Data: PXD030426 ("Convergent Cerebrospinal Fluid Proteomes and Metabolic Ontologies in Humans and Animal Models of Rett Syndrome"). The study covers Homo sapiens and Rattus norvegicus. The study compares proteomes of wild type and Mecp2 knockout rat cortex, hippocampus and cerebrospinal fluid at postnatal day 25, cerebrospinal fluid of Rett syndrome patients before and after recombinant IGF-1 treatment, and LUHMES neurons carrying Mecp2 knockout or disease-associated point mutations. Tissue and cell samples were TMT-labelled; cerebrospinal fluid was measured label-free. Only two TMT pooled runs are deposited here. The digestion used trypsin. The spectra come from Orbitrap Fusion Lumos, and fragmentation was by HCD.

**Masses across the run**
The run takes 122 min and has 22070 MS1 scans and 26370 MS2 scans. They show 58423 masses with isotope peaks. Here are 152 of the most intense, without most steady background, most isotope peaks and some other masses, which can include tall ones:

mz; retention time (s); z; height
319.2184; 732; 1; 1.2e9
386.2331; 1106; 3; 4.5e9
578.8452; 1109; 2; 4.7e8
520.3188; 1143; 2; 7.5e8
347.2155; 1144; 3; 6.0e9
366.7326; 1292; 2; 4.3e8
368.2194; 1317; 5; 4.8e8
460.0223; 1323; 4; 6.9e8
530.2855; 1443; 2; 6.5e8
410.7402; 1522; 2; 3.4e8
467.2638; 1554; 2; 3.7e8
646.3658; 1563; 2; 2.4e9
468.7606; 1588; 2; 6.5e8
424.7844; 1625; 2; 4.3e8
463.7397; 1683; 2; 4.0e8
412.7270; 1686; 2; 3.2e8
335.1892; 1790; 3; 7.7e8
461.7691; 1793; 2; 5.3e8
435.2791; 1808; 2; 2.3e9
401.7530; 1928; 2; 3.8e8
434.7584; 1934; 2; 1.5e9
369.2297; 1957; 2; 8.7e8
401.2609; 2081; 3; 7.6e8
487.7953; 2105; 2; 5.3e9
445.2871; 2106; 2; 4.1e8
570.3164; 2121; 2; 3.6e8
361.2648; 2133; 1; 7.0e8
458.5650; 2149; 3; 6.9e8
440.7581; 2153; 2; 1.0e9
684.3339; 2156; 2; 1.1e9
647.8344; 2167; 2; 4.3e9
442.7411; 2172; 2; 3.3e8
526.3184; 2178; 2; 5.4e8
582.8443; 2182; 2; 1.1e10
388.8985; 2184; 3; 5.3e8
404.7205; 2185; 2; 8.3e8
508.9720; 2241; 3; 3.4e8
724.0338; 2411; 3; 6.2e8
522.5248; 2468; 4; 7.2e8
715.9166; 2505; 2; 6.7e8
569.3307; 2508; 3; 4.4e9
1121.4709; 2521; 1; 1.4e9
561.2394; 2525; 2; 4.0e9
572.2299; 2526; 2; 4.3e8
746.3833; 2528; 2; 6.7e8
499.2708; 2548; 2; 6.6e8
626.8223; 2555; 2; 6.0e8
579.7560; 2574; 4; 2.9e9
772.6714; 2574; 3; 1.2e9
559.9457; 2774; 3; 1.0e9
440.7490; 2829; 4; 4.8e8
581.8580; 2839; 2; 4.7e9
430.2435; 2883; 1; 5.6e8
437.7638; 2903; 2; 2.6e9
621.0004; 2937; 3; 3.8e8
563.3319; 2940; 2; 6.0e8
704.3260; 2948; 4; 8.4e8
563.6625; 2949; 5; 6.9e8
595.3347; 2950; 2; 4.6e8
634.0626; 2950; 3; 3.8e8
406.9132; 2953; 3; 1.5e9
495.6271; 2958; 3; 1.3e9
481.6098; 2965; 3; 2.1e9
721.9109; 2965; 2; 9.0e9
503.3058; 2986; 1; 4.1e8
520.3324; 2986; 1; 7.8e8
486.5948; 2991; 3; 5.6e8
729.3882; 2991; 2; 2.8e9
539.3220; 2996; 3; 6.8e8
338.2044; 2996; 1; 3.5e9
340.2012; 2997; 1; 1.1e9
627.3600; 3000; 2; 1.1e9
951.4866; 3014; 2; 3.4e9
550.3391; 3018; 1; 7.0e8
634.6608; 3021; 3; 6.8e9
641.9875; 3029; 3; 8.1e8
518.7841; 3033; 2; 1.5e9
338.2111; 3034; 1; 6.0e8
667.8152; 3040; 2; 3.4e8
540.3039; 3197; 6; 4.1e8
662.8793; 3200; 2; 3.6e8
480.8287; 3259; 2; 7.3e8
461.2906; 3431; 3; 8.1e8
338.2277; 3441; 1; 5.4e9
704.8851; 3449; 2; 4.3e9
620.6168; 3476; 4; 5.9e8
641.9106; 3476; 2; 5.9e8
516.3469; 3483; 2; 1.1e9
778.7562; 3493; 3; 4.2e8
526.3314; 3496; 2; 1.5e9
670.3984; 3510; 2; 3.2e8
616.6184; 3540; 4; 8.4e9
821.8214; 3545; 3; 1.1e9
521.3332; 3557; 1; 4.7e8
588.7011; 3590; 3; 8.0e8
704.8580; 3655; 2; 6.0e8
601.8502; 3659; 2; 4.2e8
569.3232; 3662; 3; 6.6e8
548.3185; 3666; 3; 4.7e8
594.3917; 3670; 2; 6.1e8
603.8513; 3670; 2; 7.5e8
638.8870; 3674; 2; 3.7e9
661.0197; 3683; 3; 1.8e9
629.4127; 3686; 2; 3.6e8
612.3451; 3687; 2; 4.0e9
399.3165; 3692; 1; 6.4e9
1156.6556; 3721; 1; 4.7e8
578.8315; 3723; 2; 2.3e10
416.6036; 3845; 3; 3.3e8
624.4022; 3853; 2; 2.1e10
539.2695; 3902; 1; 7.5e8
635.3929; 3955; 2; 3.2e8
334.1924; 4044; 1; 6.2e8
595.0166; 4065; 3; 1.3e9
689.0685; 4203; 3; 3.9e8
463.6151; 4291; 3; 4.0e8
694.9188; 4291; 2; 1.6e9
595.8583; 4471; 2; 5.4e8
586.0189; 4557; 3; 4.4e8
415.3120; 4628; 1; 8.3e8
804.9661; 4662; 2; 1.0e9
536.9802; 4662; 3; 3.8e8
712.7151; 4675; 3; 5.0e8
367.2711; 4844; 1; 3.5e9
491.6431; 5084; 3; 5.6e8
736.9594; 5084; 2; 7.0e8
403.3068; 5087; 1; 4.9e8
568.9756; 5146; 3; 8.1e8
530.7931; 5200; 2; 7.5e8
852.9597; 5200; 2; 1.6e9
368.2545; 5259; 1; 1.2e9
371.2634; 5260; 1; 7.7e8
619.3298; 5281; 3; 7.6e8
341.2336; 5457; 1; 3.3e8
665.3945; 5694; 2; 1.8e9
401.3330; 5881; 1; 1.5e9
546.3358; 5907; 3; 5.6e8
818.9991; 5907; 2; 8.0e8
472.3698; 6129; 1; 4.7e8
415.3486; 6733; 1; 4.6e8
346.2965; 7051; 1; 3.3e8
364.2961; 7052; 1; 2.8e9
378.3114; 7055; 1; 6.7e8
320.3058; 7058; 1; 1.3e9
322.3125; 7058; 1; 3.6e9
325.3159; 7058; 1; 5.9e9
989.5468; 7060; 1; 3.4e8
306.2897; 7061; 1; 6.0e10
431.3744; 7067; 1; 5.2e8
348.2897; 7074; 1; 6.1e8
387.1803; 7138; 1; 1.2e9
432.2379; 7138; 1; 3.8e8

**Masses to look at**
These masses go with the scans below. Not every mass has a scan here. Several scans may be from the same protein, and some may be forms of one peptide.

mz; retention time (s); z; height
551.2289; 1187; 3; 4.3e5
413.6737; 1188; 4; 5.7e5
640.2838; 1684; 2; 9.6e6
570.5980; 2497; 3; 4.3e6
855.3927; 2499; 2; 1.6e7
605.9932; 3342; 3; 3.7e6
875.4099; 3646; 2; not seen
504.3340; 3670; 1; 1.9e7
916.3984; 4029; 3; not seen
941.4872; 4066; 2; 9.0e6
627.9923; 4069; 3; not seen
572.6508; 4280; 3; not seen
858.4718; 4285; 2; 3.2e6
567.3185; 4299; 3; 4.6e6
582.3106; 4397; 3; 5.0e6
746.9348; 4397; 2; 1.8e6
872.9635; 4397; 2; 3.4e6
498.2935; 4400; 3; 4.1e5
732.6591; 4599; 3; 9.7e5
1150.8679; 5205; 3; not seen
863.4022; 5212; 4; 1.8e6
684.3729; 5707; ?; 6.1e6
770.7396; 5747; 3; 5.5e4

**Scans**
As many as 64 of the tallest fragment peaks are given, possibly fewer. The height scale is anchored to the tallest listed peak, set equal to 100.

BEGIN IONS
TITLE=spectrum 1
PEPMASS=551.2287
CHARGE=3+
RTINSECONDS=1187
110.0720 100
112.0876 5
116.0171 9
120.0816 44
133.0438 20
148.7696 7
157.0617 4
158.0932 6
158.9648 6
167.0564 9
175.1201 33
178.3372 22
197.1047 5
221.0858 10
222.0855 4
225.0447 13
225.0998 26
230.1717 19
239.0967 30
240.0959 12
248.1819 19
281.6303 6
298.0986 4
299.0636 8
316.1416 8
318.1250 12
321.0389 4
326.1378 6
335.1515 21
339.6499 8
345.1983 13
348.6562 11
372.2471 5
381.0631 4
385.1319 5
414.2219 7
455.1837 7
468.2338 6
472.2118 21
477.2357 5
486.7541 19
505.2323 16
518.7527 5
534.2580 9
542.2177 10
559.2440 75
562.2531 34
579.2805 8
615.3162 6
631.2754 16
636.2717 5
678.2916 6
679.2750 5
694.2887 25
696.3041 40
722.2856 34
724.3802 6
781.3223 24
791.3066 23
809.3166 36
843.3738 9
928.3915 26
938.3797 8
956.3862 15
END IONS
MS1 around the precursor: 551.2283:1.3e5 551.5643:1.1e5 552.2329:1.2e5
Peak assignments: 175.1201 y1 +R, 335.1515 y2 +C(+57.02), 472.2118 y3 +H, 559.2440 y4 +S, 696.3041 y5 +H, 348.6562 y5++, 843.3738 y6 +F, 345.1983 b1 +(+229.16)-D, 505.2323 b2 +C(+57.02), 562.2531 b3 +G, 722.2856 b4 +C(+57.02), 809.3166 b5 +S, 956.3862 b6 +F, 158.0932 y1-NH3, 318.1250 y2-NH3, 455.1837 y3-NH3, 542.2177 y4-NH3, 678.2916 y5-H2O, 679.2750 y5-NH3, 339.6499 y5-H2O++, 791.3066 b5-H2O, 938.3797 b6-H2O, 477.2357 a2, 534.2580 a3, 694.2887 a4, 781.3223 a5, 928.3915 a6, 197.1047 internal HS-CO, 225.0998 internal HS, 298.0986 internal HC(+57.02), 385.1319 internal SHC(+57.02), 110.0720 imm. H, 112.0876 imm. R-NH3, 120.0816 imm. F, 133.0438 imm. C(cam), 230.1717 cleaved tag
Possible sequences: {"(+229.16)-DC(+57.02)GC(+57.02)SFHSHC(+57.02)R": "near certain"}

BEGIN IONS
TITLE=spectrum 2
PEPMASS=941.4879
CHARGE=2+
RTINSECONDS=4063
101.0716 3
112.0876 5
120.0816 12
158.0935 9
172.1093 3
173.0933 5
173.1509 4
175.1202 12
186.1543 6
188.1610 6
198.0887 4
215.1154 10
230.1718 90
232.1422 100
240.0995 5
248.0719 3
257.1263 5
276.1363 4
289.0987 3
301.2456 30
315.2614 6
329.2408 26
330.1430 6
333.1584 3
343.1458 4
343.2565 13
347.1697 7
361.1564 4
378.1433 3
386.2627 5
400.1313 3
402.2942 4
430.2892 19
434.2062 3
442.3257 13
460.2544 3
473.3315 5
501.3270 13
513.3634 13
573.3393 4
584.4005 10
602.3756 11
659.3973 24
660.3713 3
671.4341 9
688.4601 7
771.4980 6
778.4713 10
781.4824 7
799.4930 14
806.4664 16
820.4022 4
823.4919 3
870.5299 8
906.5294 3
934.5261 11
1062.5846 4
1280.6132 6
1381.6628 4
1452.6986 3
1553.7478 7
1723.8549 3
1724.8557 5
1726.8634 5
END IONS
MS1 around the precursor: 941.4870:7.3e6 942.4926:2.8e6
Peak assignments: 175.1202 y1 +R, 232.1422 y2 +G, 347.1697 y3 +D, 460.2544 y4 +I, 573.3393 y5 +L, 660.3713 y6 +S, 820.4022 y7 +C(+57.02), 1280.6132 y11, 1381.6628 y12 +T, 1452.6986 y13 +A, 1553.7478 y14 +T, 329.2408 b1 +(+229.16)-V, 430.2892 b2 +T, 501.3270 b3 +A, 602.3756 b4 +T, 659.3973 b5 +G, 806.4664 b6 +F, 934.5261 b7 +Q, 1062.5846 b8 +Q, 158.0935 y1-NH3, 215.1154 y2-NH3, 330.1430 y3-NH3, 301.2456 a1, 402.2942 a2, 473.3315 a3, 778.4713 a6, 906.5294 a7, 173.0933 internal TA, 248.0719 internal C(+57.02)S, 257.1263 internal QQ, 276.1363 internal FQ, 289.0987 internal QC(+57.02), 333.1584 internal GFQ, 343.1458 internal C(+57.02)SL-H2O, 361.1564 internal C(+57.02)SL, 434.2062 internal TGFQ, 101.0716 imm. Q, 112.0876 imm. R-NH3, 120.0816 imm. F, 230.1718 cleaved tag
Possible sequences: {"(+229.16)-VTATGFQQC(+57.02)SLIDGR": "near certain"}

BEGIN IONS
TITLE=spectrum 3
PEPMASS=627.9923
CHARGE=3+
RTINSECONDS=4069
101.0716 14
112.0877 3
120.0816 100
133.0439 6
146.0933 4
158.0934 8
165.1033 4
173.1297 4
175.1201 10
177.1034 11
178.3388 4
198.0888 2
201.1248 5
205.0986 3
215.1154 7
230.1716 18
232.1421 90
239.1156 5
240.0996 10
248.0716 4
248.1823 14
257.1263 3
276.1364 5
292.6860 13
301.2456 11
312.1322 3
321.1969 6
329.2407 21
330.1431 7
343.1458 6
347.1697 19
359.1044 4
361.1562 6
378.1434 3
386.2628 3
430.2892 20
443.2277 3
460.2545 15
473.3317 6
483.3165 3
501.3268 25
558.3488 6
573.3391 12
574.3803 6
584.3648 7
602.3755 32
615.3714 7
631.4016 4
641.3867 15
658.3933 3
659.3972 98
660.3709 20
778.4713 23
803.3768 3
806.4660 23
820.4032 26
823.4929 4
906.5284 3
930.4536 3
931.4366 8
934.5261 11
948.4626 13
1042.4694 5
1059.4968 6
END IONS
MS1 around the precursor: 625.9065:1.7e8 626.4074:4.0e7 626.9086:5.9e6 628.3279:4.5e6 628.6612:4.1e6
The same neutral mass as scan 2, at another charge and at about the same time. The peaks in common include that scan's b7, y1, y2, y3, y4, y5, y6 and y7.
Peak assignments: 175.1201 y1 +R, 232.1421 y2 +G, 347.1697 y3 +D, 460.2545 y4 +I, 573.3391 y5 +L, 660.3709 y6 +S, 820.4032 y7 +C(+57.02), 948.4626 y8 +Q, 329.2407 b1 +(+229.16)-V, 430.2892 b2 +T, 501.3268 b3 +A, 602.3755 b4 +T, 659.3972 b5 +G, 806.4660 b6 +F, 934.5261 b7 +Q, 158.0934 y1-NH3, 215.1154 y2-NH3, 330.1431 y3-NH3, 443.2277 y4-NH3, 803.3768 y7-NH3, 930.4536 y8-H2O, 931.4366 y8-NH3, 1059.4968 y9-NH3, 483.3165 b3-H2O, 584.3648 b4-H2O, 641.3867 b5-H2O, 301.2456 a1, 473.3317 a3, 574.3803 a4, 631.4016 a5, 778.4713 a6, 906.5284 a7, 173.1297 internal SL-CO, 177.1034 internal GF-CO, 201.1248 internal SL, 205.0986 internal GF, 248.0716 internal C(+57.02)S, 257.1263 internal QQ, 276.1364 internal FQ, 343.1458 internal C(+57.02)SL-H2O, 361.1562 internal C(+57.02)SL, 101.0716 imm. Q, 112.0877 imm. R-NH3, 120.0816 imm. F, 133.0439 imm. C(cam), 230.1716 cleaved tag
Possible sequences: {"(+229.16)-VTATGFQQC(+57.02)SLIDGR": "near certain"}

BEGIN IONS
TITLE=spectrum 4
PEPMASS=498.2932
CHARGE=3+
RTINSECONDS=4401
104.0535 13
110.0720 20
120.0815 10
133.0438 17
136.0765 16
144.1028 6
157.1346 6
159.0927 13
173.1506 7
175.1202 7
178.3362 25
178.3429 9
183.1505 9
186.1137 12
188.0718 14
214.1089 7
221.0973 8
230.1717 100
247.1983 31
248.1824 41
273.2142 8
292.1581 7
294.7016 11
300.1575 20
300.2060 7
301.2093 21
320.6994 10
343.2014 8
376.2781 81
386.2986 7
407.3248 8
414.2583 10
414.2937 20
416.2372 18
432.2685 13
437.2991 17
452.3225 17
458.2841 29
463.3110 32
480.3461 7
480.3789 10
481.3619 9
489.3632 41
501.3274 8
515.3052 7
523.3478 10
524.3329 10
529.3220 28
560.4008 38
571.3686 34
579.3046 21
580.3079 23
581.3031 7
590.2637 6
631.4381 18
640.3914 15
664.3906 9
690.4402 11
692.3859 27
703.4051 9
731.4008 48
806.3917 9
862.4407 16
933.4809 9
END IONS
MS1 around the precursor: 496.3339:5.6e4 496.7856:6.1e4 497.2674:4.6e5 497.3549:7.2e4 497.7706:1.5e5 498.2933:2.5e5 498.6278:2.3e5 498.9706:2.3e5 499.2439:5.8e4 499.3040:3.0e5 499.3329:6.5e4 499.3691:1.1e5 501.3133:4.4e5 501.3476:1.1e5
Peak assignments: 376.2781 y1 +K(+229.16), 489.3632 y2 +L, 560.4008 y3 +A, 631.4381 y4 +A, 458.2841 b1 +(+229.16)-K(+100.02), 571.3686 b2 +L, 731.4008 b3 +C(+57.02), 862.4407 b4 +M, 933.4809 b5 +A, 703.4051 a3, 104.0535 imm. M, 133.0438 imm. C(cam), 230.1717 cleaved tag
Possible sequences: {"(+229.16)-K(+100.02)LC(+57.02)MAALK(+229.16)": "very likely"}

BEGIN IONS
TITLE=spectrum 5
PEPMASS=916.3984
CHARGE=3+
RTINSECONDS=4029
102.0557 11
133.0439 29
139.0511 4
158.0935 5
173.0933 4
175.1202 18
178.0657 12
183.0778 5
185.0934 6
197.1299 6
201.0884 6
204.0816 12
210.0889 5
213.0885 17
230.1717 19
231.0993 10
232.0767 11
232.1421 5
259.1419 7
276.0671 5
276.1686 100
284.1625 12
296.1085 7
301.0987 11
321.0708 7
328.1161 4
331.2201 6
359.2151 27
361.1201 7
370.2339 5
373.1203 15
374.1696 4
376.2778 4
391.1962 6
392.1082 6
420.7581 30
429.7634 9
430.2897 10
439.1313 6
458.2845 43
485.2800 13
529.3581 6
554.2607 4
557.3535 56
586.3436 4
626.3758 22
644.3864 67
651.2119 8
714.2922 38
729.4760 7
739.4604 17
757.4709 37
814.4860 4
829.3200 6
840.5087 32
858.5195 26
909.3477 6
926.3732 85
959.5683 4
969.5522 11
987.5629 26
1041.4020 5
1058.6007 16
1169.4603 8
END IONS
Peak assignments: 175.1202 y1 +R, 276.1686 y2 +T, 391.1962 y3 +D, 554.2607 y4 +Y, 714.2922 y5 +C(+57.02), 829.3200 y6 +D, 926.3732 y7 +P, 1041.4020 y8 +D, 1169.4603 y10 +GA, 359.2151 b1 +(+229.16)-E, 458.2845 b2 +V, 557.3535 b3 +V, 644.3864 b4 +S, 757.4709 b5 +L, 858.5195 b6 +T, 987.5629 b7 +E, 1058.6007 b8 +A, 158.0935 y1-NH3, 259.1419 y2-NH3, 374.1696 y3-NH3, 909.3477 y7-NH3, 626.3758 b4-H2O, 739.4604 b5-H2O, 840.5087 b6-H2O, 969.5522 b7-H2O, 331.2201 a1, 430.2897 a2, 529.3581 a3, 729.4760 a5, 959.5683 a7, 173.0933 internal EA-CO, 183.0778 internal EA-H2O, 185.0934 internal DP-CO, 201.0884 internal EA, 204.0816 internal AC(+57.02)-CO, 213.0885 internal DP, 231.0993 internal TE, 232.0767 internal AC(+57.02), 276.0671 internal DC(+57.02), 321.0708 internal C(+57.02)C(+57.02), 328.1161 internal DPD, 361.1201 internal EAC(+57.02), 373.1203 internal PDC(+57.02), 392.1082 internal AC(+57.02)C(+57.02), 439.1313 internal DC(+57.02)Y, 651.2119 internal PDC(+57.02)YD, 102.0557 imm. E, 133.0439 imm. C(cam), 230.1717 cleaved tag
Possible sequences: {"(+229.16)-EVVSLTEAC(+57.02)C(+57.02)AEGADPDC(+57.02)YDTR": "near certain"}

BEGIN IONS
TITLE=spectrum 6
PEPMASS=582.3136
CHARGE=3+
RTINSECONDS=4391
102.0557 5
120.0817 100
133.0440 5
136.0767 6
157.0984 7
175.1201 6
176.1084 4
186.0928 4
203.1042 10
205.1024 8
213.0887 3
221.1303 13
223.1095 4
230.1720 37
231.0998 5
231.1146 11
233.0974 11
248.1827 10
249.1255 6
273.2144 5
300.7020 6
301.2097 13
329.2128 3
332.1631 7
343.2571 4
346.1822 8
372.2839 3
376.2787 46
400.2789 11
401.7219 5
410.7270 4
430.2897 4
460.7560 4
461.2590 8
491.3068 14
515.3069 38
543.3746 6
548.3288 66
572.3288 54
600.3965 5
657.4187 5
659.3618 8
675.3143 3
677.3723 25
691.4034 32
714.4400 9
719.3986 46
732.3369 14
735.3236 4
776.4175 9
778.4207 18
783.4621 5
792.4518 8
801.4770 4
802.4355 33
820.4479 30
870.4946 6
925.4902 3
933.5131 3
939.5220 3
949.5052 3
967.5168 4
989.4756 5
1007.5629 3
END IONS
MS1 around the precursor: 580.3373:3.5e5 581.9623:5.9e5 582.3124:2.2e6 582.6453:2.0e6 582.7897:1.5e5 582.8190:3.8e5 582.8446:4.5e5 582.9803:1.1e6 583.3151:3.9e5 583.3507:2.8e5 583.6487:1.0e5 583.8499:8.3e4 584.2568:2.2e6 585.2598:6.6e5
Peak assignments: 376.2787 y1 +K(+229.16), 491.3068 y2 +D, 548.3288 y3 +G, 677.3723 y4 +E, 778.4207 y5 +T, 925.4902 y6 +F, 301.2097 b1 +(+229.16)-A, 400.2789 b2 +V, 515.3069 b3 +D, 572.3288 b4 +G, 719.3986 b5 +F, 820.4479 b6 +T, 967.5168 b7 +F, 659.3618 y4-H2O, 802.4355 b6-H2O, 949.5052 b7-H2O, 273.2144 a1, 372.2839 a2, 691.4034 a5, 792.4518 a6, 939.5220 a7, 203.1042 internal TE-CO, 213.0887 internal TE-H2O, 221.1303 internal FT-CO, 231.0998 internal TE, 231.1146 internal FT-H2O, 249.1255 internal FT, 102.0557 imm. E, 120.0817 imm. F, 230.1720 cleaved tag
Possible sequences: {"(+229.16)-AVDGFTFTEGDK(+229.16)": "very likely"}

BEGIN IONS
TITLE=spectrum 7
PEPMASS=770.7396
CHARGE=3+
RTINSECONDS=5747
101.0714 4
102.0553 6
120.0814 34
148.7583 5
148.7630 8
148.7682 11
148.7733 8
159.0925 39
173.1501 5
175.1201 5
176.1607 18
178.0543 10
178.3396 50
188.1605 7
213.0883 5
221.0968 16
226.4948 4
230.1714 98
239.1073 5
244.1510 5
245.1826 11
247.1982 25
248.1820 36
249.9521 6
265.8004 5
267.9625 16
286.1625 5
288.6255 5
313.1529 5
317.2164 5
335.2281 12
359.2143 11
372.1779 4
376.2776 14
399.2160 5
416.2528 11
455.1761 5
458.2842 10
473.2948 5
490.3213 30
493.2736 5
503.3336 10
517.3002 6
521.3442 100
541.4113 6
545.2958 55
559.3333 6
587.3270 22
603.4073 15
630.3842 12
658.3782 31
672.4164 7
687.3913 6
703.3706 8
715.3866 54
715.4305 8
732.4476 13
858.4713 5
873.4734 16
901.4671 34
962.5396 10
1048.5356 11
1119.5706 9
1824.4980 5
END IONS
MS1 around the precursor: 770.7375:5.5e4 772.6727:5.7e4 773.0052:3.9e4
Peak assignments: 376.2776 y1 +K(+229.16), 490.3213 y2 +N, 603.4073 y3 +L, 732.4476 y4 +E, 962.5396 y6 +TE, 359.2143 b1 +(+229.16)-E, 458.2842 b2 +V, 587.3270 b3 +E, 715.3866 b4 +Q, 901.4671 b5 +W, 1048.5356 b6 +F, 1119.5706 b7 +A, 473.2948 y2-NH3, 559.3333 a3, 687.3913 a4, 873.4734 a5, 372.1779 internal EEL, 101.0714 imm. Q, 102.0553 imm. E, 120.0814 imm. F, 159.0925 imm. W, 230.1714 cleaved tag
Possible sequences: {"(+229.16)-EVEQWFATQTEELNK(+229.16)": "near certain"}

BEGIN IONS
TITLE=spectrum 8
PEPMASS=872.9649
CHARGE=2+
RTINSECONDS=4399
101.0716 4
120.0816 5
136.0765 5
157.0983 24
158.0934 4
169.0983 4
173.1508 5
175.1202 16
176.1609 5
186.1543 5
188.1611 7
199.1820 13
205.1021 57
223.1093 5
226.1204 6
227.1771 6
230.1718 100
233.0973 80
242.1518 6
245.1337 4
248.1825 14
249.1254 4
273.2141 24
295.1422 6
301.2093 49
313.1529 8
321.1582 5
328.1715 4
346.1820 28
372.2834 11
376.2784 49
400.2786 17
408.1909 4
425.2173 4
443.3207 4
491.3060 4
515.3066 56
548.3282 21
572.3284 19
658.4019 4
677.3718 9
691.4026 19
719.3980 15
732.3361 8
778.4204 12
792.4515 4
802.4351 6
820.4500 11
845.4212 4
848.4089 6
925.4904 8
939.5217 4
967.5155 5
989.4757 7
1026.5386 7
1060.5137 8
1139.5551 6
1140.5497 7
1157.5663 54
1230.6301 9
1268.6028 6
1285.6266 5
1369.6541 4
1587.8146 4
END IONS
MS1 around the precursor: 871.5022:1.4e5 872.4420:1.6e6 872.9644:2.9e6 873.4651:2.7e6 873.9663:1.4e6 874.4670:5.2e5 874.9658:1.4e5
Same neutral mass as scan 6, in a different charge state and at about the same time. Shared peaks include scan 6's b6, b7, y1, y2, y3, y4, y5 and y6.
Peak assignments: 376.2784 y1 +K(+229.16), 491.3060 y2 +D, 548.3282 y3 +G, 677.3718 y4 +E, 778.4204 y5 +T, 925.4904 y6 +F, 1026.5386 y7 +T, 1230.6301 y9 +GF, 301.2093 b1 +(+229.16)-A, 400.2786 b2 +V, 515.3066 b3 +D, 572.3284 b4 +G, 719.3980 b5 +F, 820.4500 b6 +T, 967.5155 b7 +F, 1369.6541 b11, 802.4351 b6-H2O, 273.2141 a1, 372.2834 a2, 691.4026 a5, 792.4515 a6, 939.5217 a7, 120.0816 imm. F, 230.1718 cleaved tag
Possible sequences: {"(+229.16)-AVDGFTFTEGDK(+229.16)": "near certain"}

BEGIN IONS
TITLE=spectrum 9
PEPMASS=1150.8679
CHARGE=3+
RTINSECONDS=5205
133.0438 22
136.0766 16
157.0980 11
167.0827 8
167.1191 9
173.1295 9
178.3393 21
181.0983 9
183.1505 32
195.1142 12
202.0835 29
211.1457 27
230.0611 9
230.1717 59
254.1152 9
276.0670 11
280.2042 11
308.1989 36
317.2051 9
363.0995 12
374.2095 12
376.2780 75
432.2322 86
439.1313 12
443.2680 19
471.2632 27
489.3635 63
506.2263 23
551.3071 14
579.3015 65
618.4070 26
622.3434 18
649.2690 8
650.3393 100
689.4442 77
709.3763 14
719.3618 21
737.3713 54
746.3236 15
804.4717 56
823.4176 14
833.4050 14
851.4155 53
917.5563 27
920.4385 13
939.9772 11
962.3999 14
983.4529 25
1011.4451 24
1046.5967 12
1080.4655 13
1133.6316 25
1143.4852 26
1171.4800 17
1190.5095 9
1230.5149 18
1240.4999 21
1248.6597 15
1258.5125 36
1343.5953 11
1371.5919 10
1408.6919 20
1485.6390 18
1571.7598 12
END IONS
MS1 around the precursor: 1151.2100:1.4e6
Peak assignments: 376.2780 y1 +K(+229.16), 489.3635 y2 +L, 618.4070 y3 +E, 689.4442 y4 +A, 804.4717 y5 +D, 917.5563 y6 +I, 1046.5967 y7 +E, 1133.6316 y8 +S, 1248.6597 y9 +D, 1408.6919 y10 +C(+57.02), 1571.7598 y11 +Y, 939.9772 y14++ +PPL, 317.2051 b1 +(+229.16)-S, 432.2322 b2 +D, 579.3015 b3 +F, 650.3393 b4 +A, 737.3713 b5 +S, 851.4155 b6 +N, 1011.4451 b7 +C(+57.02), 1171.4800 b8 +C(+57.02), 1258.5125 b9 +S, 1371.5919 b10 +I, 1485.6390 b11 +N, 719.3618 b5-H2O, 833.4050 b6-H2O, 1240.4999 b9-H2O, 551.3071 a3, 622.3434 a4, 709.3763 a5, 823.4176 a6, 983.4529 a7, 1143.4852 a8, 1230.5149 a9, 1343.5953 a10, 167.1191 internal PP-CO, 183.1505 internal PL-CO, 195.1142 internal PP, 202.0835 internal SN, 211.1457 internal PL, 276.0670 internal C(+57.02)D, 308.1989 internal PPL, 363.0995 internal C(+57.02)DS, 374.2095 internal PLY, 439.1313 internal YC(+57.02)D, 471.2632 internal PPLY, 649.2690 internal PLYC(+57.02)D, 746.3236 internal PPLYC(+57.02)D, 133.0438 imm. C(cam), 136.0766 imm. Y, 230.1717 cleaved tag
Possible sequences: {"(+229.16)-SDFASNC(+57.02)C(+57.02)SINSPPLYC(+57.02)DSEIDAELK(+229.16)": "near certain"}

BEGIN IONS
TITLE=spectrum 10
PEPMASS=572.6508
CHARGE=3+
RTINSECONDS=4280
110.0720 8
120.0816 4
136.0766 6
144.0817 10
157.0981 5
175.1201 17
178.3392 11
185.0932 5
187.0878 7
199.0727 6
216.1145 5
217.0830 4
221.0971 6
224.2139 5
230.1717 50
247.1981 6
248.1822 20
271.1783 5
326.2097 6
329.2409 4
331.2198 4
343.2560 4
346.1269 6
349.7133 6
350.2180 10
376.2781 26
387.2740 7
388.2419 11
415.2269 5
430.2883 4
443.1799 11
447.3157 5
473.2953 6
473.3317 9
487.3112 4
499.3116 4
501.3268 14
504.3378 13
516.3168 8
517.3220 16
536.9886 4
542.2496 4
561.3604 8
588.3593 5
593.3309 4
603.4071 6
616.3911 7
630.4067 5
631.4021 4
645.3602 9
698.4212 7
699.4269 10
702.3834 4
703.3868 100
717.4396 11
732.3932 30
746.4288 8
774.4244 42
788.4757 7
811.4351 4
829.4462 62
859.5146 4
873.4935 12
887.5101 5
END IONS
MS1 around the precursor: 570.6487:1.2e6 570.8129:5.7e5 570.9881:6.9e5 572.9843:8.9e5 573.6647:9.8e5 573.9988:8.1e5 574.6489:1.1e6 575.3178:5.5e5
Peak assignments: 175.1201 y1 +R, 387.2740 y3 +VL, 516.3168 y4 +E, 645.3602 y5 +E, 732.3932 y6 +S, 829.4462 y7 +P, 415.2269 y7++, 331.2198 b1 +(+229.16)-T, 388.2419 b2 +G, 501.3268 b3 +I, 588.3593 b4 +S, 703.3868 b5 +D, 774.4244 b6 +A, 887.5101 b7 +L, 271.1783 y2-NH3, 811.4351 y7-H2O, 473.3317 a3, 746.4288 a6, 859.5146 a7, 157.0981 internal PS-CO, 185.0932 internal PS, 199.0727 internal SE-H2O, 217.0830 internal SE, 346.1269 internal SEE, 443.1799 internal PSEE, 542.2496 internal PSEEV, 230.1717 cleaved tag
Possible sequences: {"(+229.16)-TGISDALPSEEVLR": "near certain"}

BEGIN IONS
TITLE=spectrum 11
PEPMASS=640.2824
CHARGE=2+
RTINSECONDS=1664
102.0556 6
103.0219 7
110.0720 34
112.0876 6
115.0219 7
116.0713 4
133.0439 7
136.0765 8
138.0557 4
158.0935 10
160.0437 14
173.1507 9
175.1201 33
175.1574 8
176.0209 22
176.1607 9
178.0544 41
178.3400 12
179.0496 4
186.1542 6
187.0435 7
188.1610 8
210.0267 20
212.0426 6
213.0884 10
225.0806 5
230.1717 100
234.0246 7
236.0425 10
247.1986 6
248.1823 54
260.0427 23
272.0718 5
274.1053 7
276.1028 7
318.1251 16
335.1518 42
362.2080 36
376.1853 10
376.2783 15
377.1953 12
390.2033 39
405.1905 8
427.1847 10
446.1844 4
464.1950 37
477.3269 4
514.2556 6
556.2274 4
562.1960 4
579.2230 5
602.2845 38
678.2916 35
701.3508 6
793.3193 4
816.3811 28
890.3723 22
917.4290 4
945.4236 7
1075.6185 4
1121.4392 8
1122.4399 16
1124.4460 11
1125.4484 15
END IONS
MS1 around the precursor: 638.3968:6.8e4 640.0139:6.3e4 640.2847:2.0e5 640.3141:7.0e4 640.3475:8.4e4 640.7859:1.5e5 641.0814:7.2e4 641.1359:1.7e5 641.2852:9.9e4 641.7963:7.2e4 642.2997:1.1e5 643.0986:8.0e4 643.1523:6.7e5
Peak assignments: 175.1201 y1 +R, 335.1518 y2 +C(+57.02), 464.1950 y3 +E, 579.2230 y4 +D, 678.2916 y5 +V, 793.3193 y6 +D, 890.3723 y7 +P, 390.2033 b1 +(+229.16)-C(+57.02), 602.2845 b3 +PD, 701.3508 b4 +V, 816.3811 b5 +D, 945.4236 b6 +E, 158.0935 y1-NH3, 318.1251 y2-NH3, 446.1844 y3-H2O, 562.1960 y4-NH3, 362.2080 a1, 917.4290 a6, 427.1847 internal PDVD, 556.2274 internal PDVDE, 102.0556 imm. E, 112.0876 imm. R-NH3, 133.0439 imm. C(cam), 230.1717 cleaved tag
Possible sequences: {"(+229.16)-C(+57.02)PDVDEC(+57.02)R": "near certain"}

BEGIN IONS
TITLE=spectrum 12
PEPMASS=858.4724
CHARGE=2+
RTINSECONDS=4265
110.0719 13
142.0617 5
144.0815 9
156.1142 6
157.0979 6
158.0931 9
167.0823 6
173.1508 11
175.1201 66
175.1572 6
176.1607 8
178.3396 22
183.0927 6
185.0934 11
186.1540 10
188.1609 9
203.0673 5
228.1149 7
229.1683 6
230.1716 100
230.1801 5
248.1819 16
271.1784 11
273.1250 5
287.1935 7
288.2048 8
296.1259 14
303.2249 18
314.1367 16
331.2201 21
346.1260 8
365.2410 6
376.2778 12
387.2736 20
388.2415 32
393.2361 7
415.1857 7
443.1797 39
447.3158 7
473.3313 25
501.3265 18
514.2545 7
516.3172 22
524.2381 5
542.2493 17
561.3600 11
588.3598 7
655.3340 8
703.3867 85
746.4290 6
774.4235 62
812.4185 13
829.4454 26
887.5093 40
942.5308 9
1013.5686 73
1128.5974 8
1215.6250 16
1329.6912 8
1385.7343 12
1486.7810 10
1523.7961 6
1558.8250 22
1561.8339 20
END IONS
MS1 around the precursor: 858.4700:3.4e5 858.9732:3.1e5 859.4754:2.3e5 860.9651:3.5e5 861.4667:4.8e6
The same neutral mass as scan 10, at another charge and at about the same time. Recurring here: that scan's b4, b5, b6, b7, y1, y3, y4 and y7.
Peak assignments: 175.1201 y1 +R, 288.2048 y2 +L, 387.2736 y3 +V, 516.3172 y4 +E, 829.4454 y7 +PSE, 942.5308 y8 +L, 1013.5686 y9 +A, 1128.5974 y10 +D, 1215.6250 y11 +S, 1385.7343 y13 +GI, 331.2201 b1 +(+229.16)-T, 388.2415 b2 +G, 501.3265 b3 +I, 588.3598 b4 +S, 703.3867 b5 +D, 774.4235 b6 +A, 887.5093 b7 +L, 1329.6912 b11, 158.0931 y1-NH3, 271.1784 y2-NH3, 812.4185 y7-NH3, 303.2249 a1, 473.3313 a3, 746.4290 a6, 157.0979 internal PS-CO, 167.0823 internal PS-H2O, 185.0934 internal PS, 203.0673 internal SD, 296.1259 internal PSE-H2O, 314.1367 internal PSE, 346.1260 internal SEE, 443.1797 internal PSEE, 542.2493 internal PSEEV, 655.3340 internal PSEEVL, 230.1716 cleaved tag
Possible sequences: {"(+229.16)-TGISDALPSEEVLR": "near certain"}

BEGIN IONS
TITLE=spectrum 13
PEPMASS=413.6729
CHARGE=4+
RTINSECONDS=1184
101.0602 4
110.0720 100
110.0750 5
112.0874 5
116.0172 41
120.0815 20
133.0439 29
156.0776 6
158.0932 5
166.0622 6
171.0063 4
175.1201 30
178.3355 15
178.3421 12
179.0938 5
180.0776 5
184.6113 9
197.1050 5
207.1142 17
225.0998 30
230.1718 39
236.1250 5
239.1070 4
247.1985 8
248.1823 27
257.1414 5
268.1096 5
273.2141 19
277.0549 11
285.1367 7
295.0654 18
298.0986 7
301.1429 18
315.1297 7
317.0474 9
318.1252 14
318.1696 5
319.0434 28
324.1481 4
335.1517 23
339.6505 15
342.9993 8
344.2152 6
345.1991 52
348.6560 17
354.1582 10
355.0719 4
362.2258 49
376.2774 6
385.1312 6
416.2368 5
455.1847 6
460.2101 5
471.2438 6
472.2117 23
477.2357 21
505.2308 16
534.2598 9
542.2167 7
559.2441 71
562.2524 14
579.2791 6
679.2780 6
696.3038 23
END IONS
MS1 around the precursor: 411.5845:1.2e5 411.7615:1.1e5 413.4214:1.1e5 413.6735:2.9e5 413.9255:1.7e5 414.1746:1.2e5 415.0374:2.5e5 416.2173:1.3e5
The same neutral mass as scan 1, in a different charge state and at about the same time. Recurring here: scan 1's b2, b3, y1, y2, y3, y4, y5 and y5++.
Peak assignments: 175.1201 y1 +R, 335.1517 y2 +C(+57.02), 472.2117 y3 +H, 559.2441 y4 +S, 696.3038 y5 +H, 348.6560 y5++, 345.1991 b1 +(+229.16)-D, 505.2308 b2 +C(+57.02), 562.2524 b3 +G, 158.0932 y1-NH3, 318.1252 y2-NH3, 455.1847 y3-NH3, 542.2167 y4-NH3, 679.2780 y5-NH3, 339.6505 y5-H2O++, 477.2357 a2, 534.2598 a3, 197.1050 internal HS-CO, 225.0998 internal HS, 257.1414 internal FH-CO, 285.1367 internal FH, 298.0986 internal HC(+57.02), 385.1312 internal SHC(+57.02), 110.0720 imm. H, 112.0874 imm. R-NH3, 120.0815 imm. F, 133.0439 imm. C(cam), 230.1718 cleaved tag
Possible sequences: {"(+229.16)-DC(+57.02)GC(+57.02)SFHSHC(+57.02)R": "near certain"}

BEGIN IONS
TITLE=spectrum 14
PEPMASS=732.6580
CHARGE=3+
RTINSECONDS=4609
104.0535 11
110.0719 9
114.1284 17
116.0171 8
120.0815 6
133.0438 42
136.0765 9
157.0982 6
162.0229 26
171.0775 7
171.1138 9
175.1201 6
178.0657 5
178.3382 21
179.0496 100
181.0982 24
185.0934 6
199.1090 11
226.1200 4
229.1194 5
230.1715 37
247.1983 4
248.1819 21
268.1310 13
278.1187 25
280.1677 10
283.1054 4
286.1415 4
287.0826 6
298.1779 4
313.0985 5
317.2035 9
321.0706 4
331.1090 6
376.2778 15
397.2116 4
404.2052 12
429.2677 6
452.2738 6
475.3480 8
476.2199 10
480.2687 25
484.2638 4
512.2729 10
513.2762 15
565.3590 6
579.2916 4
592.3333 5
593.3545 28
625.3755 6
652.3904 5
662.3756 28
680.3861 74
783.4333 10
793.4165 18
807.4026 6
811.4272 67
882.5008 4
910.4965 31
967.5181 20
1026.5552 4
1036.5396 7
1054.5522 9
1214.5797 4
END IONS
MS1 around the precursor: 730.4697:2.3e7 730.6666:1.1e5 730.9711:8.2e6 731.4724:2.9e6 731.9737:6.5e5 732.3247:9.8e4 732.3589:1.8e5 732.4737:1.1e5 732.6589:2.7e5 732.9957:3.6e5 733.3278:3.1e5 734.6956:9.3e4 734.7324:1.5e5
Peak assignments: 179.0496 y1 +C(+57.02), 278.1187 y2 +V, 476.2199 y4 +PT, 317.2035 b1 +(+229.16)-S, 480.2687 b2 +Y, 593.3545 b3 +L, 680.3861 b4 +S, 811.4272 b5 +M, 910.4965 b6 +V, 967.5181 b7 +G, 1054.5522 b8 +S, 1214.5797 b9 +C(+57.02), 662.3756 b4-H2O, 793.4165 b5-H2O, 1036.5396 b8-H2O, 452.2738 a2, 565.3590 a3, 652.3904 a4, 783.4333 a5, 882.5008 a6, 1026.5552 a8, 157.0982 internal VG, 171.1138 internal PT-CO, 181.0982 internal PT-H2O, 185.0934 internal SP, 199.1090 internal PT, 268.1310 internal SPT-H2O, 280.1677 internal PTV-H2O, 286.1415 internal SPT, 298.1779 internal PTV, 321.0706 internal C(+57.02)C(+57.02), 104.0535 imm. M, 133.0438 imm. C(cam), 136.0765 imm. Y, 230.1715 cleaved tag
Possible sequences: {"(+229.16)-SYLSMVGSC(+57.02)C(+57.02)TSASPTVC(+57.02)": "near certain"}

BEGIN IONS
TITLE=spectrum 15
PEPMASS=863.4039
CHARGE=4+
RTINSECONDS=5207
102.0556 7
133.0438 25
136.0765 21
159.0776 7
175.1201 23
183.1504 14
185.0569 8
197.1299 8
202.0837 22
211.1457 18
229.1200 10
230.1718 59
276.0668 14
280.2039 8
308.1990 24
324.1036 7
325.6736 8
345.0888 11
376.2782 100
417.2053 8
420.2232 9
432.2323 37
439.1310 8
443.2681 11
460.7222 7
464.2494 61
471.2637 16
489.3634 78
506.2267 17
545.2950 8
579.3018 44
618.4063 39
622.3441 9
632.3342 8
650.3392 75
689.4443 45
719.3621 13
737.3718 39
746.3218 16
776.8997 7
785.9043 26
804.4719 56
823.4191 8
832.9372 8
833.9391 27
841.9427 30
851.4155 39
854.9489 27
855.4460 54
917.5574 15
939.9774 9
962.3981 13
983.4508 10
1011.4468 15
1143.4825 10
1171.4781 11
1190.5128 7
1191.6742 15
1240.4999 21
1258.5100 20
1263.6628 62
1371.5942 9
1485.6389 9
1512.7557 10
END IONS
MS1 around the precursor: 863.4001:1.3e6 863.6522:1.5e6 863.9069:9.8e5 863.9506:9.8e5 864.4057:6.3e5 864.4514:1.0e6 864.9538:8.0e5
Same neutral mass as scan 9, at another charge and at about the same time. Shared peaks include scan 9's b11, y1, y2, y3, y4, y5, y6 and y14++.
Peak assignments: 376.2782 y1 +K(+229.16), 489.3634 y2 +L, 618.4063 y3 +E, 689.4443 y4 +A, 804.4719 y5 +D, 917.5574 y6 +I, 939.9774 y14++, 432.2323 b2 +(+229.16)-SD, 579.3018 b3 +F, 650.3392 b4 +A, 737.3718 b5 +S, 851.4155 b6 +N, 1011.4468 b7 +C(+57.02), 1171.4781 b8 +C(+57.02), 1258.5100 b9 +S, 1371.5942 b10 +I, 1485.6389 b11 +N, 632.3342 b4-H2O, 719.3621 b5-H2O, 1240.4999 b9-H2O, 622.3441 a4, 823.4191 a6, 983.4508 a7, 1143.4825 a8, 159.0776 internal AS, 183.1504 internal PL-CO, 202.0837 internal SN, 211.1457 internal PL, 229.1200 internal ID, 276.0668 internal C(+57.02)D, 308.1990 internal PPL, 324.1036 internal YC(+57.02), 439.1310 internal YC(+57.02)D, 471.2637 internal PPLY, 746.3218 internal PPLYC(+57.02)D, 102.0556 imm. E, 133.0438 imm. C(cam), 136.0765 imm. Y, 230.1718 cleaved tag
Possible sequences: {"(+229.16)-SDFASNC(+57.02)C(+57.02)SINSPPLYC(+57.02)DSEIDAELK(+229.16)": "near certain"}

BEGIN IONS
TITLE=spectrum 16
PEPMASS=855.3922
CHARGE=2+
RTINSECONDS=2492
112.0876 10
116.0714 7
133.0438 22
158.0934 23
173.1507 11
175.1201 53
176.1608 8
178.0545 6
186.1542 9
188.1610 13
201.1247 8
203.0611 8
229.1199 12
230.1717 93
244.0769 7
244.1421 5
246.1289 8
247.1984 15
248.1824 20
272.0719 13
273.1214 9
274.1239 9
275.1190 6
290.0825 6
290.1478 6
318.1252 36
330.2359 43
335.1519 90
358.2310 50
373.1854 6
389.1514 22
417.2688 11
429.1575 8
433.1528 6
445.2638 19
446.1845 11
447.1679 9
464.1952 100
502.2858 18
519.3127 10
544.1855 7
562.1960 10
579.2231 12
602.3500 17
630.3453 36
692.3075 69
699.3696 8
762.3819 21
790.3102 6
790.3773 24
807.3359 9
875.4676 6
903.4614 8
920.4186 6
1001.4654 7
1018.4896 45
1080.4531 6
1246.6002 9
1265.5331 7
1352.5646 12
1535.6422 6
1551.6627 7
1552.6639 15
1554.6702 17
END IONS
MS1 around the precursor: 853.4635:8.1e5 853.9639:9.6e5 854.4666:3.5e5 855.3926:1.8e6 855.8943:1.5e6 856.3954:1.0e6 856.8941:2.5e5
Peak assignments: 175.1201 y1 +R, 335.1519 y2 +C(+57.02), 464.1952 y3 +E, 579.2231 y4 +D, 692.3075 y5 +I, 807.3359 y6 +D, 920.4186 y7 +L, 1080.4531 y8 +C(+57.02), 1265.5331 y10 +GQ, 1352.5646 y11 +S, 358.2310 b1 +(+229.16)-Q, 445.2638 b2 +S, 502.2858 b3 +G, 630.3453 b4 +Q, 790.3773 b5 +C(+57.02), 903.4614 b6 +L, 1018.4896 b7 +D, 1246.6002 b9 +ID, 158.0934 y1-NH3, 318.1252 y2-NH3, 446.1845 y3-H2O, 447.1679 y3-NH3, 562.1960 y4-NH3, 790.3102 y6-NH3, 1001.4654 b7-NH3, 330.2359 a1, 417.2688 a2, 602.3500 a4, 762.3819 a5, 875.4676 a6, 201.1247 internal LD-CO, 229.1199 internal LD, 246.1289 internal C(+57.02)L-CO, 272.0719 internal EC(+57.02)-H2O, 273.1214 internal SGQ, 274.1239 internal C(+57.02)L, 290.0825 internal EC(+57.02), 389.1514 internal C(+57.02)LD, 433.1528 internal SGQC(+57.02), 112.0876 imm. R-NH3, 133.0438 imm. C(cam), 230.1717 cleaved tag
Possible sequences: {"(+229.16)-QSGQC(+57.02)LDIDEC(+57.02)R": "near certain"}

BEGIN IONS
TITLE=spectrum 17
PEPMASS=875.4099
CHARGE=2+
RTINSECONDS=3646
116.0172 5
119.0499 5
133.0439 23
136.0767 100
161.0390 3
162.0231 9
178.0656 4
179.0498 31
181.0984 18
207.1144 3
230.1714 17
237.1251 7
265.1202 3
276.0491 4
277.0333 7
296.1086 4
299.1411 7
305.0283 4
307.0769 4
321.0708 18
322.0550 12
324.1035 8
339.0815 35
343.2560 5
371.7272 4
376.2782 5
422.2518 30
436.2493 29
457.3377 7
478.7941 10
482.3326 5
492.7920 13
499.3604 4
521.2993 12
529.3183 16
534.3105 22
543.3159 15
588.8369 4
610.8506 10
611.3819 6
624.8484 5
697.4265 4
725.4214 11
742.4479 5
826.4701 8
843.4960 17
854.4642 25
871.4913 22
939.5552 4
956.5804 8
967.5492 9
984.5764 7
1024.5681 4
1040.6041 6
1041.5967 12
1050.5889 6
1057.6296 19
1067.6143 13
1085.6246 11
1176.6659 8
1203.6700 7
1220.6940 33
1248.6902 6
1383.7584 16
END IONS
Peak assignments: 179.0498 y1 +C(+57.02), 339.0815 y2 +C(+57.02), 343.2560 b1 +(+229.16)-L, 499.3604 b2 +R, 742.4479 b4 +EN, 871.4913 b5 +E, 436.2493 b5++, 984.5764 b6 +L, 492.7920 b6++, 1085.6246 b7 +T, 543.3159 b7++, 1248.6902 b8 +Y, 624.8484 b8++, 161.0390 y1-H2O, 321.0708 y2-H2O, 482.3326 b2-NH3, 611.3819 b3-NH3, 725.4214 b4-NH3, 854.4642 b5-NH3, 967.5492 b6-NH3, 1067.6143 b7-H2O, 534.3105 b7-H2O++, 843.4960 a5, 956.5804 a6, 1057.6296 a7, 1220.6940 a8, 237.1251 internal TY-CO, 265.1202 internal TY, 296.1086 internal YC(+57.02)-CO, 324.1035 internal YC(+57.02), 133.0439 imm. C(cam), 136.0767 imm. Y, 230.1714 cleaved tag
Possible sequences: {"(+229.16)-LRENELTYYC(+57.02)C(+57.02)": "near certain"}

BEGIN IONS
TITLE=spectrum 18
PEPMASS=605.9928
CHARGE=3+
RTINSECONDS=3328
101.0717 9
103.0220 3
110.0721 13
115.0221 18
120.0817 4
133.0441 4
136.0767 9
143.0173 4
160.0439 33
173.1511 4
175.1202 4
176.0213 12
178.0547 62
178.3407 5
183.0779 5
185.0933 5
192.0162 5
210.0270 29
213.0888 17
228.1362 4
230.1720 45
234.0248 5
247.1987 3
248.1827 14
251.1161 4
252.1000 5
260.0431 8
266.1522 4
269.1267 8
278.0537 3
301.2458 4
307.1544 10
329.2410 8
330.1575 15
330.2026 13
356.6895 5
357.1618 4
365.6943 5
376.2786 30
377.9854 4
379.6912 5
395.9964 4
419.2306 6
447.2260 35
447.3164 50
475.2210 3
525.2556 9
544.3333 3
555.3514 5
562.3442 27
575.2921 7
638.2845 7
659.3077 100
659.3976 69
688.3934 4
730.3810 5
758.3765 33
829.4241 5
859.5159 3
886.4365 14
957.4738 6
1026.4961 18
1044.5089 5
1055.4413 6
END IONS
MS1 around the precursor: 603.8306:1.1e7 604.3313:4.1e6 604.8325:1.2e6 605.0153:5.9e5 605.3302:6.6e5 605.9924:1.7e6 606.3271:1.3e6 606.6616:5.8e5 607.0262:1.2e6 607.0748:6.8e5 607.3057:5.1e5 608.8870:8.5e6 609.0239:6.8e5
Peak assignments: 376.2786 y1 +K(+229.16), 447.3164 y2 +A, 562.3442 y3 +D, 659.3976 y4 +P, 330.2026 y4++, 859.5159 y6 +SL, 447.2260 b2 +(+229.16)-GC(+57.02), 659.3077 b4 +PD, 758.3765 b5 +V, 886.4365 b6 +Q, 957.4738 b7 +A, 1044.5089 b8 +S, 544.3333 y3-H2O, 1026.4961 b8-H2O, 419.2306 a2, 730.3810 a5, 185.0933 internal PD-CO, 213.0888 internal PD, 228.1362 internal VQ, 101.0717 imm. Q, 133.0441 imm. C(cam), 230.1720 cleaved tag
Possible sequences: {"(+229.16)-GC(+57.02)PDVQASLPDAK(+229.16)": "near certain"}

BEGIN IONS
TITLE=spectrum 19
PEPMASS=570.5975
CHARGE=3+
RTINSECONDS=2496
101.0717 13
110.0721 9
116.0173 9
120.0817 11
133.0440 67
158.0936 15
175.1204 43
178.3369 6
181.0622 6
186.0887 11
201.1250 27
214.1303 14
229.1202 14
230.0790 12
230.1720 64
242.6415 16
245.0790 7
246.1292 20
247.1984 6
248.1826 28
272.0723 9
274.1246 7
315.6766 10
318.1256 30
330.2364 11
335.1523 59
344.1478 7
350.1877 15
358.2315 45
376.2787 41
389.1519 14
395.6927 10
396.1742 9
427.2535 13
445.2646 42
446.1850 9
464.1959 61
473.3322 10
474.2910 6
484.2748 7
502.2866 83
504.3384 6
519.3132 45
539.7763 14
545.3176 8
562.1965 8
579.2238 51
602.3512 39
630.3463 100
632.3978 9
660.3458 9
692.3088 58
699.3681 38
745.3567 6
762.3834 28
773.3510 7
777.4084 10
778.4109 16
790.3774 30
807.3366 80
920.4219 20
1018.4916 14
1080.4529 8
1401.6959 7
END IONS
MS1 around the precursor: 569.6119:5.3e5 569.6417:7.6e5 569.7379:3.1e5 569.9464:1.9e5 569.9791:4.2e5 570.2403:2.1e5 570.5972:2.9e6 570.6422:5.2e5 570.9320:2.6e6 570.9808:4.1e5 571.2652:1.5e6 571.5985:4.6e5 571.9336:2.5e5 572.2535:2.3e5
The same neutral mass as scan 16, in a different charge state and at about the same time. The peaks in common include that scan's y1, y2, y3, y4, y5, y6, y7 and y8.
Peak assignments: 175.1204 y1 +R, 335.1523 y2 +C(+57.02), 464.1959 y3 +E, 579.2238 y4 +D, 692.3088 y5 +I, 807.3366 y6 +D, 920.4219 y7 +L, 1080.4529 y8 +C(+57.02), 358.2315 b1 +(+229.16)-Q, 445.2646 b2 +S, 502.2866 b3 +G, 630.3463 b4 +Q, 790.3774 b5 +C(+57.02), 1018.4916 b7 +LD, 158.0936 y1-NH3, 318.1256 y2-NH3, 446.1850 y3-H2O, 562.1965 y4-NH3, 427.2535 b2-H2O, 484.2748 b3-H2O, 773.3510 b5-NH3, 330.2364 a1, 474.2910 a3, 602.3512 a4, 762.3834 a5, 186.0887 internal GQ, 201.1250 internal LD-CO, 229.1202 internal LD, 245.0790 internal DE, 246.1292 internal C(+57.02)L-CO, 274.1246 internal C(+57.02)L, 344.1478 internal DID, 389.1519 internal C(+57.02)LD, 101.0717 imm. Q, 133.0440 imm. C(cam), 230.1720 cleaved tag
Possible sequences: {"(+229.16)-QSGQC(+57.02)LDIDEC(+57.02)R": "near certain"}

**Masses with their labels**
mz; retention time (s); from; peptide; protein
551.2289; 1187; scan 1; (+229.16)-DC(+57.02)GC(+57.02)SFHSHC(+57.02)R; MEGF8
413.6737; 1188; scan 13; (+229.16)-DC(+57.02)GC(+57.02)SFHSHC(+57.02)R; MEGF8
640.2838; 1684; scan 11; (+229.16)-C(+57.02)PDVDEC(+57.02)R; MEGF8
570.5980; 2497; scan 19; (+229.16)-QSGQC(+57.02)LDIDEC(+57.02)R; FBLN5
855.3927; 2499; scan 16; (+229.16)-QSGQC(+57.02)LDIDEC(+57.02)R; FBLN5
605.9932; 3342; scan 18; (+229.16)-GC(+57.02)PDVQASLPDAK(+229.16); PGLYRP2
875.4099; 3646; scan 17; (+229.16)-LRENELTYYC(+57.02)C(+57.02); CD59
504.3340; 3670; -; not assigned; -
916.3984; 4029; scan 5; (+229.16)-EVVSLTEAC(+57.02)C(+57.02)AEGADPDC(+57.02)YDTR; GC
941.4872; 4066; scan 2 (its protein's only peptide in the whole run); (+229.16)-VTATGFQQC(+57.02)SLIDGR; DNER (rests on one peptide)
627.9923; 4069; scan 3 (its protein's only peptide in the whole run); (+229.16)-VTATGFQQC(+57.02)SLIDGR; DNER (rests on one peptide)
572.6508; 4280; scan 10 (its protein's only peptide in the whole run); (+229.16)-TGISDALPSEEVLR; PTPRR (rests on one peptide)
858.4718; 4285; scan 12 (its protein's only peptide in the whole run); (+229.16)-TGISDALPSEEVLR; PTPRR (rests on one peptide)
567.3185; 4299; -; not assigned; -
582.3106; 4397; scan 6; (+229.16)-AVDGFTFTEGDK(+229.16); NCAM2
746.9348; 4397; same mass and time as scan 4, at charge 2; (+229.16)-K(+100.02)LC(+57.02)MAALK(+229.16); GC
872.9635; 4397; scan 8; (+229.16)-AVDGFTFTEGDK(+229.16); NCAM2
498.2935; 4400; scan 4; (+229.16)-K(+100.02)LC(+57.02)MAALK(+229.16); GC
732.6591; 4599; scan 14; (+229.16)-SYLSMVGSC(+57.02)C(+57.02)TSASPTVC(+57.02); GC
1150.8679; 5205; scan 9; (+229.16)-SDFASNC(+57.02)C(+57.02)SINSPPLYC(+57.02)DSEIDAELK(+229.16); GC
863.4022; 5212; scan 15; (+229.16)-SDFASNC(+57.02)C(+57.02)SINSPPLYC(+57.02)DSEIDAELK(+229.16); GC
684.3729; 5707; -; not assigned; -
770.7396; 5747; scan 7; (+229.16)-EVEQWFATQTEELNK(+229.16); KRT33B (or a close relative)

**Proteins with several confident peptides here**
- Scans 1, 11 and 13: 2 peptides of Multiple epidermal growth factor-like domains protein 8 (MEGF8, Q7Z7M0, Homo sapiens). These scans cover residues 1072-1079 and 1162-1172 of its 2845 residues.
- Scans 4, 5, 9, 14 and 15: 4 peptides of Vitamin D-binding protein (GC, P02774, Homo sapiens). These scans cover residues 66-87, 120-127, 181-198 and 446-471 of its 474 residues.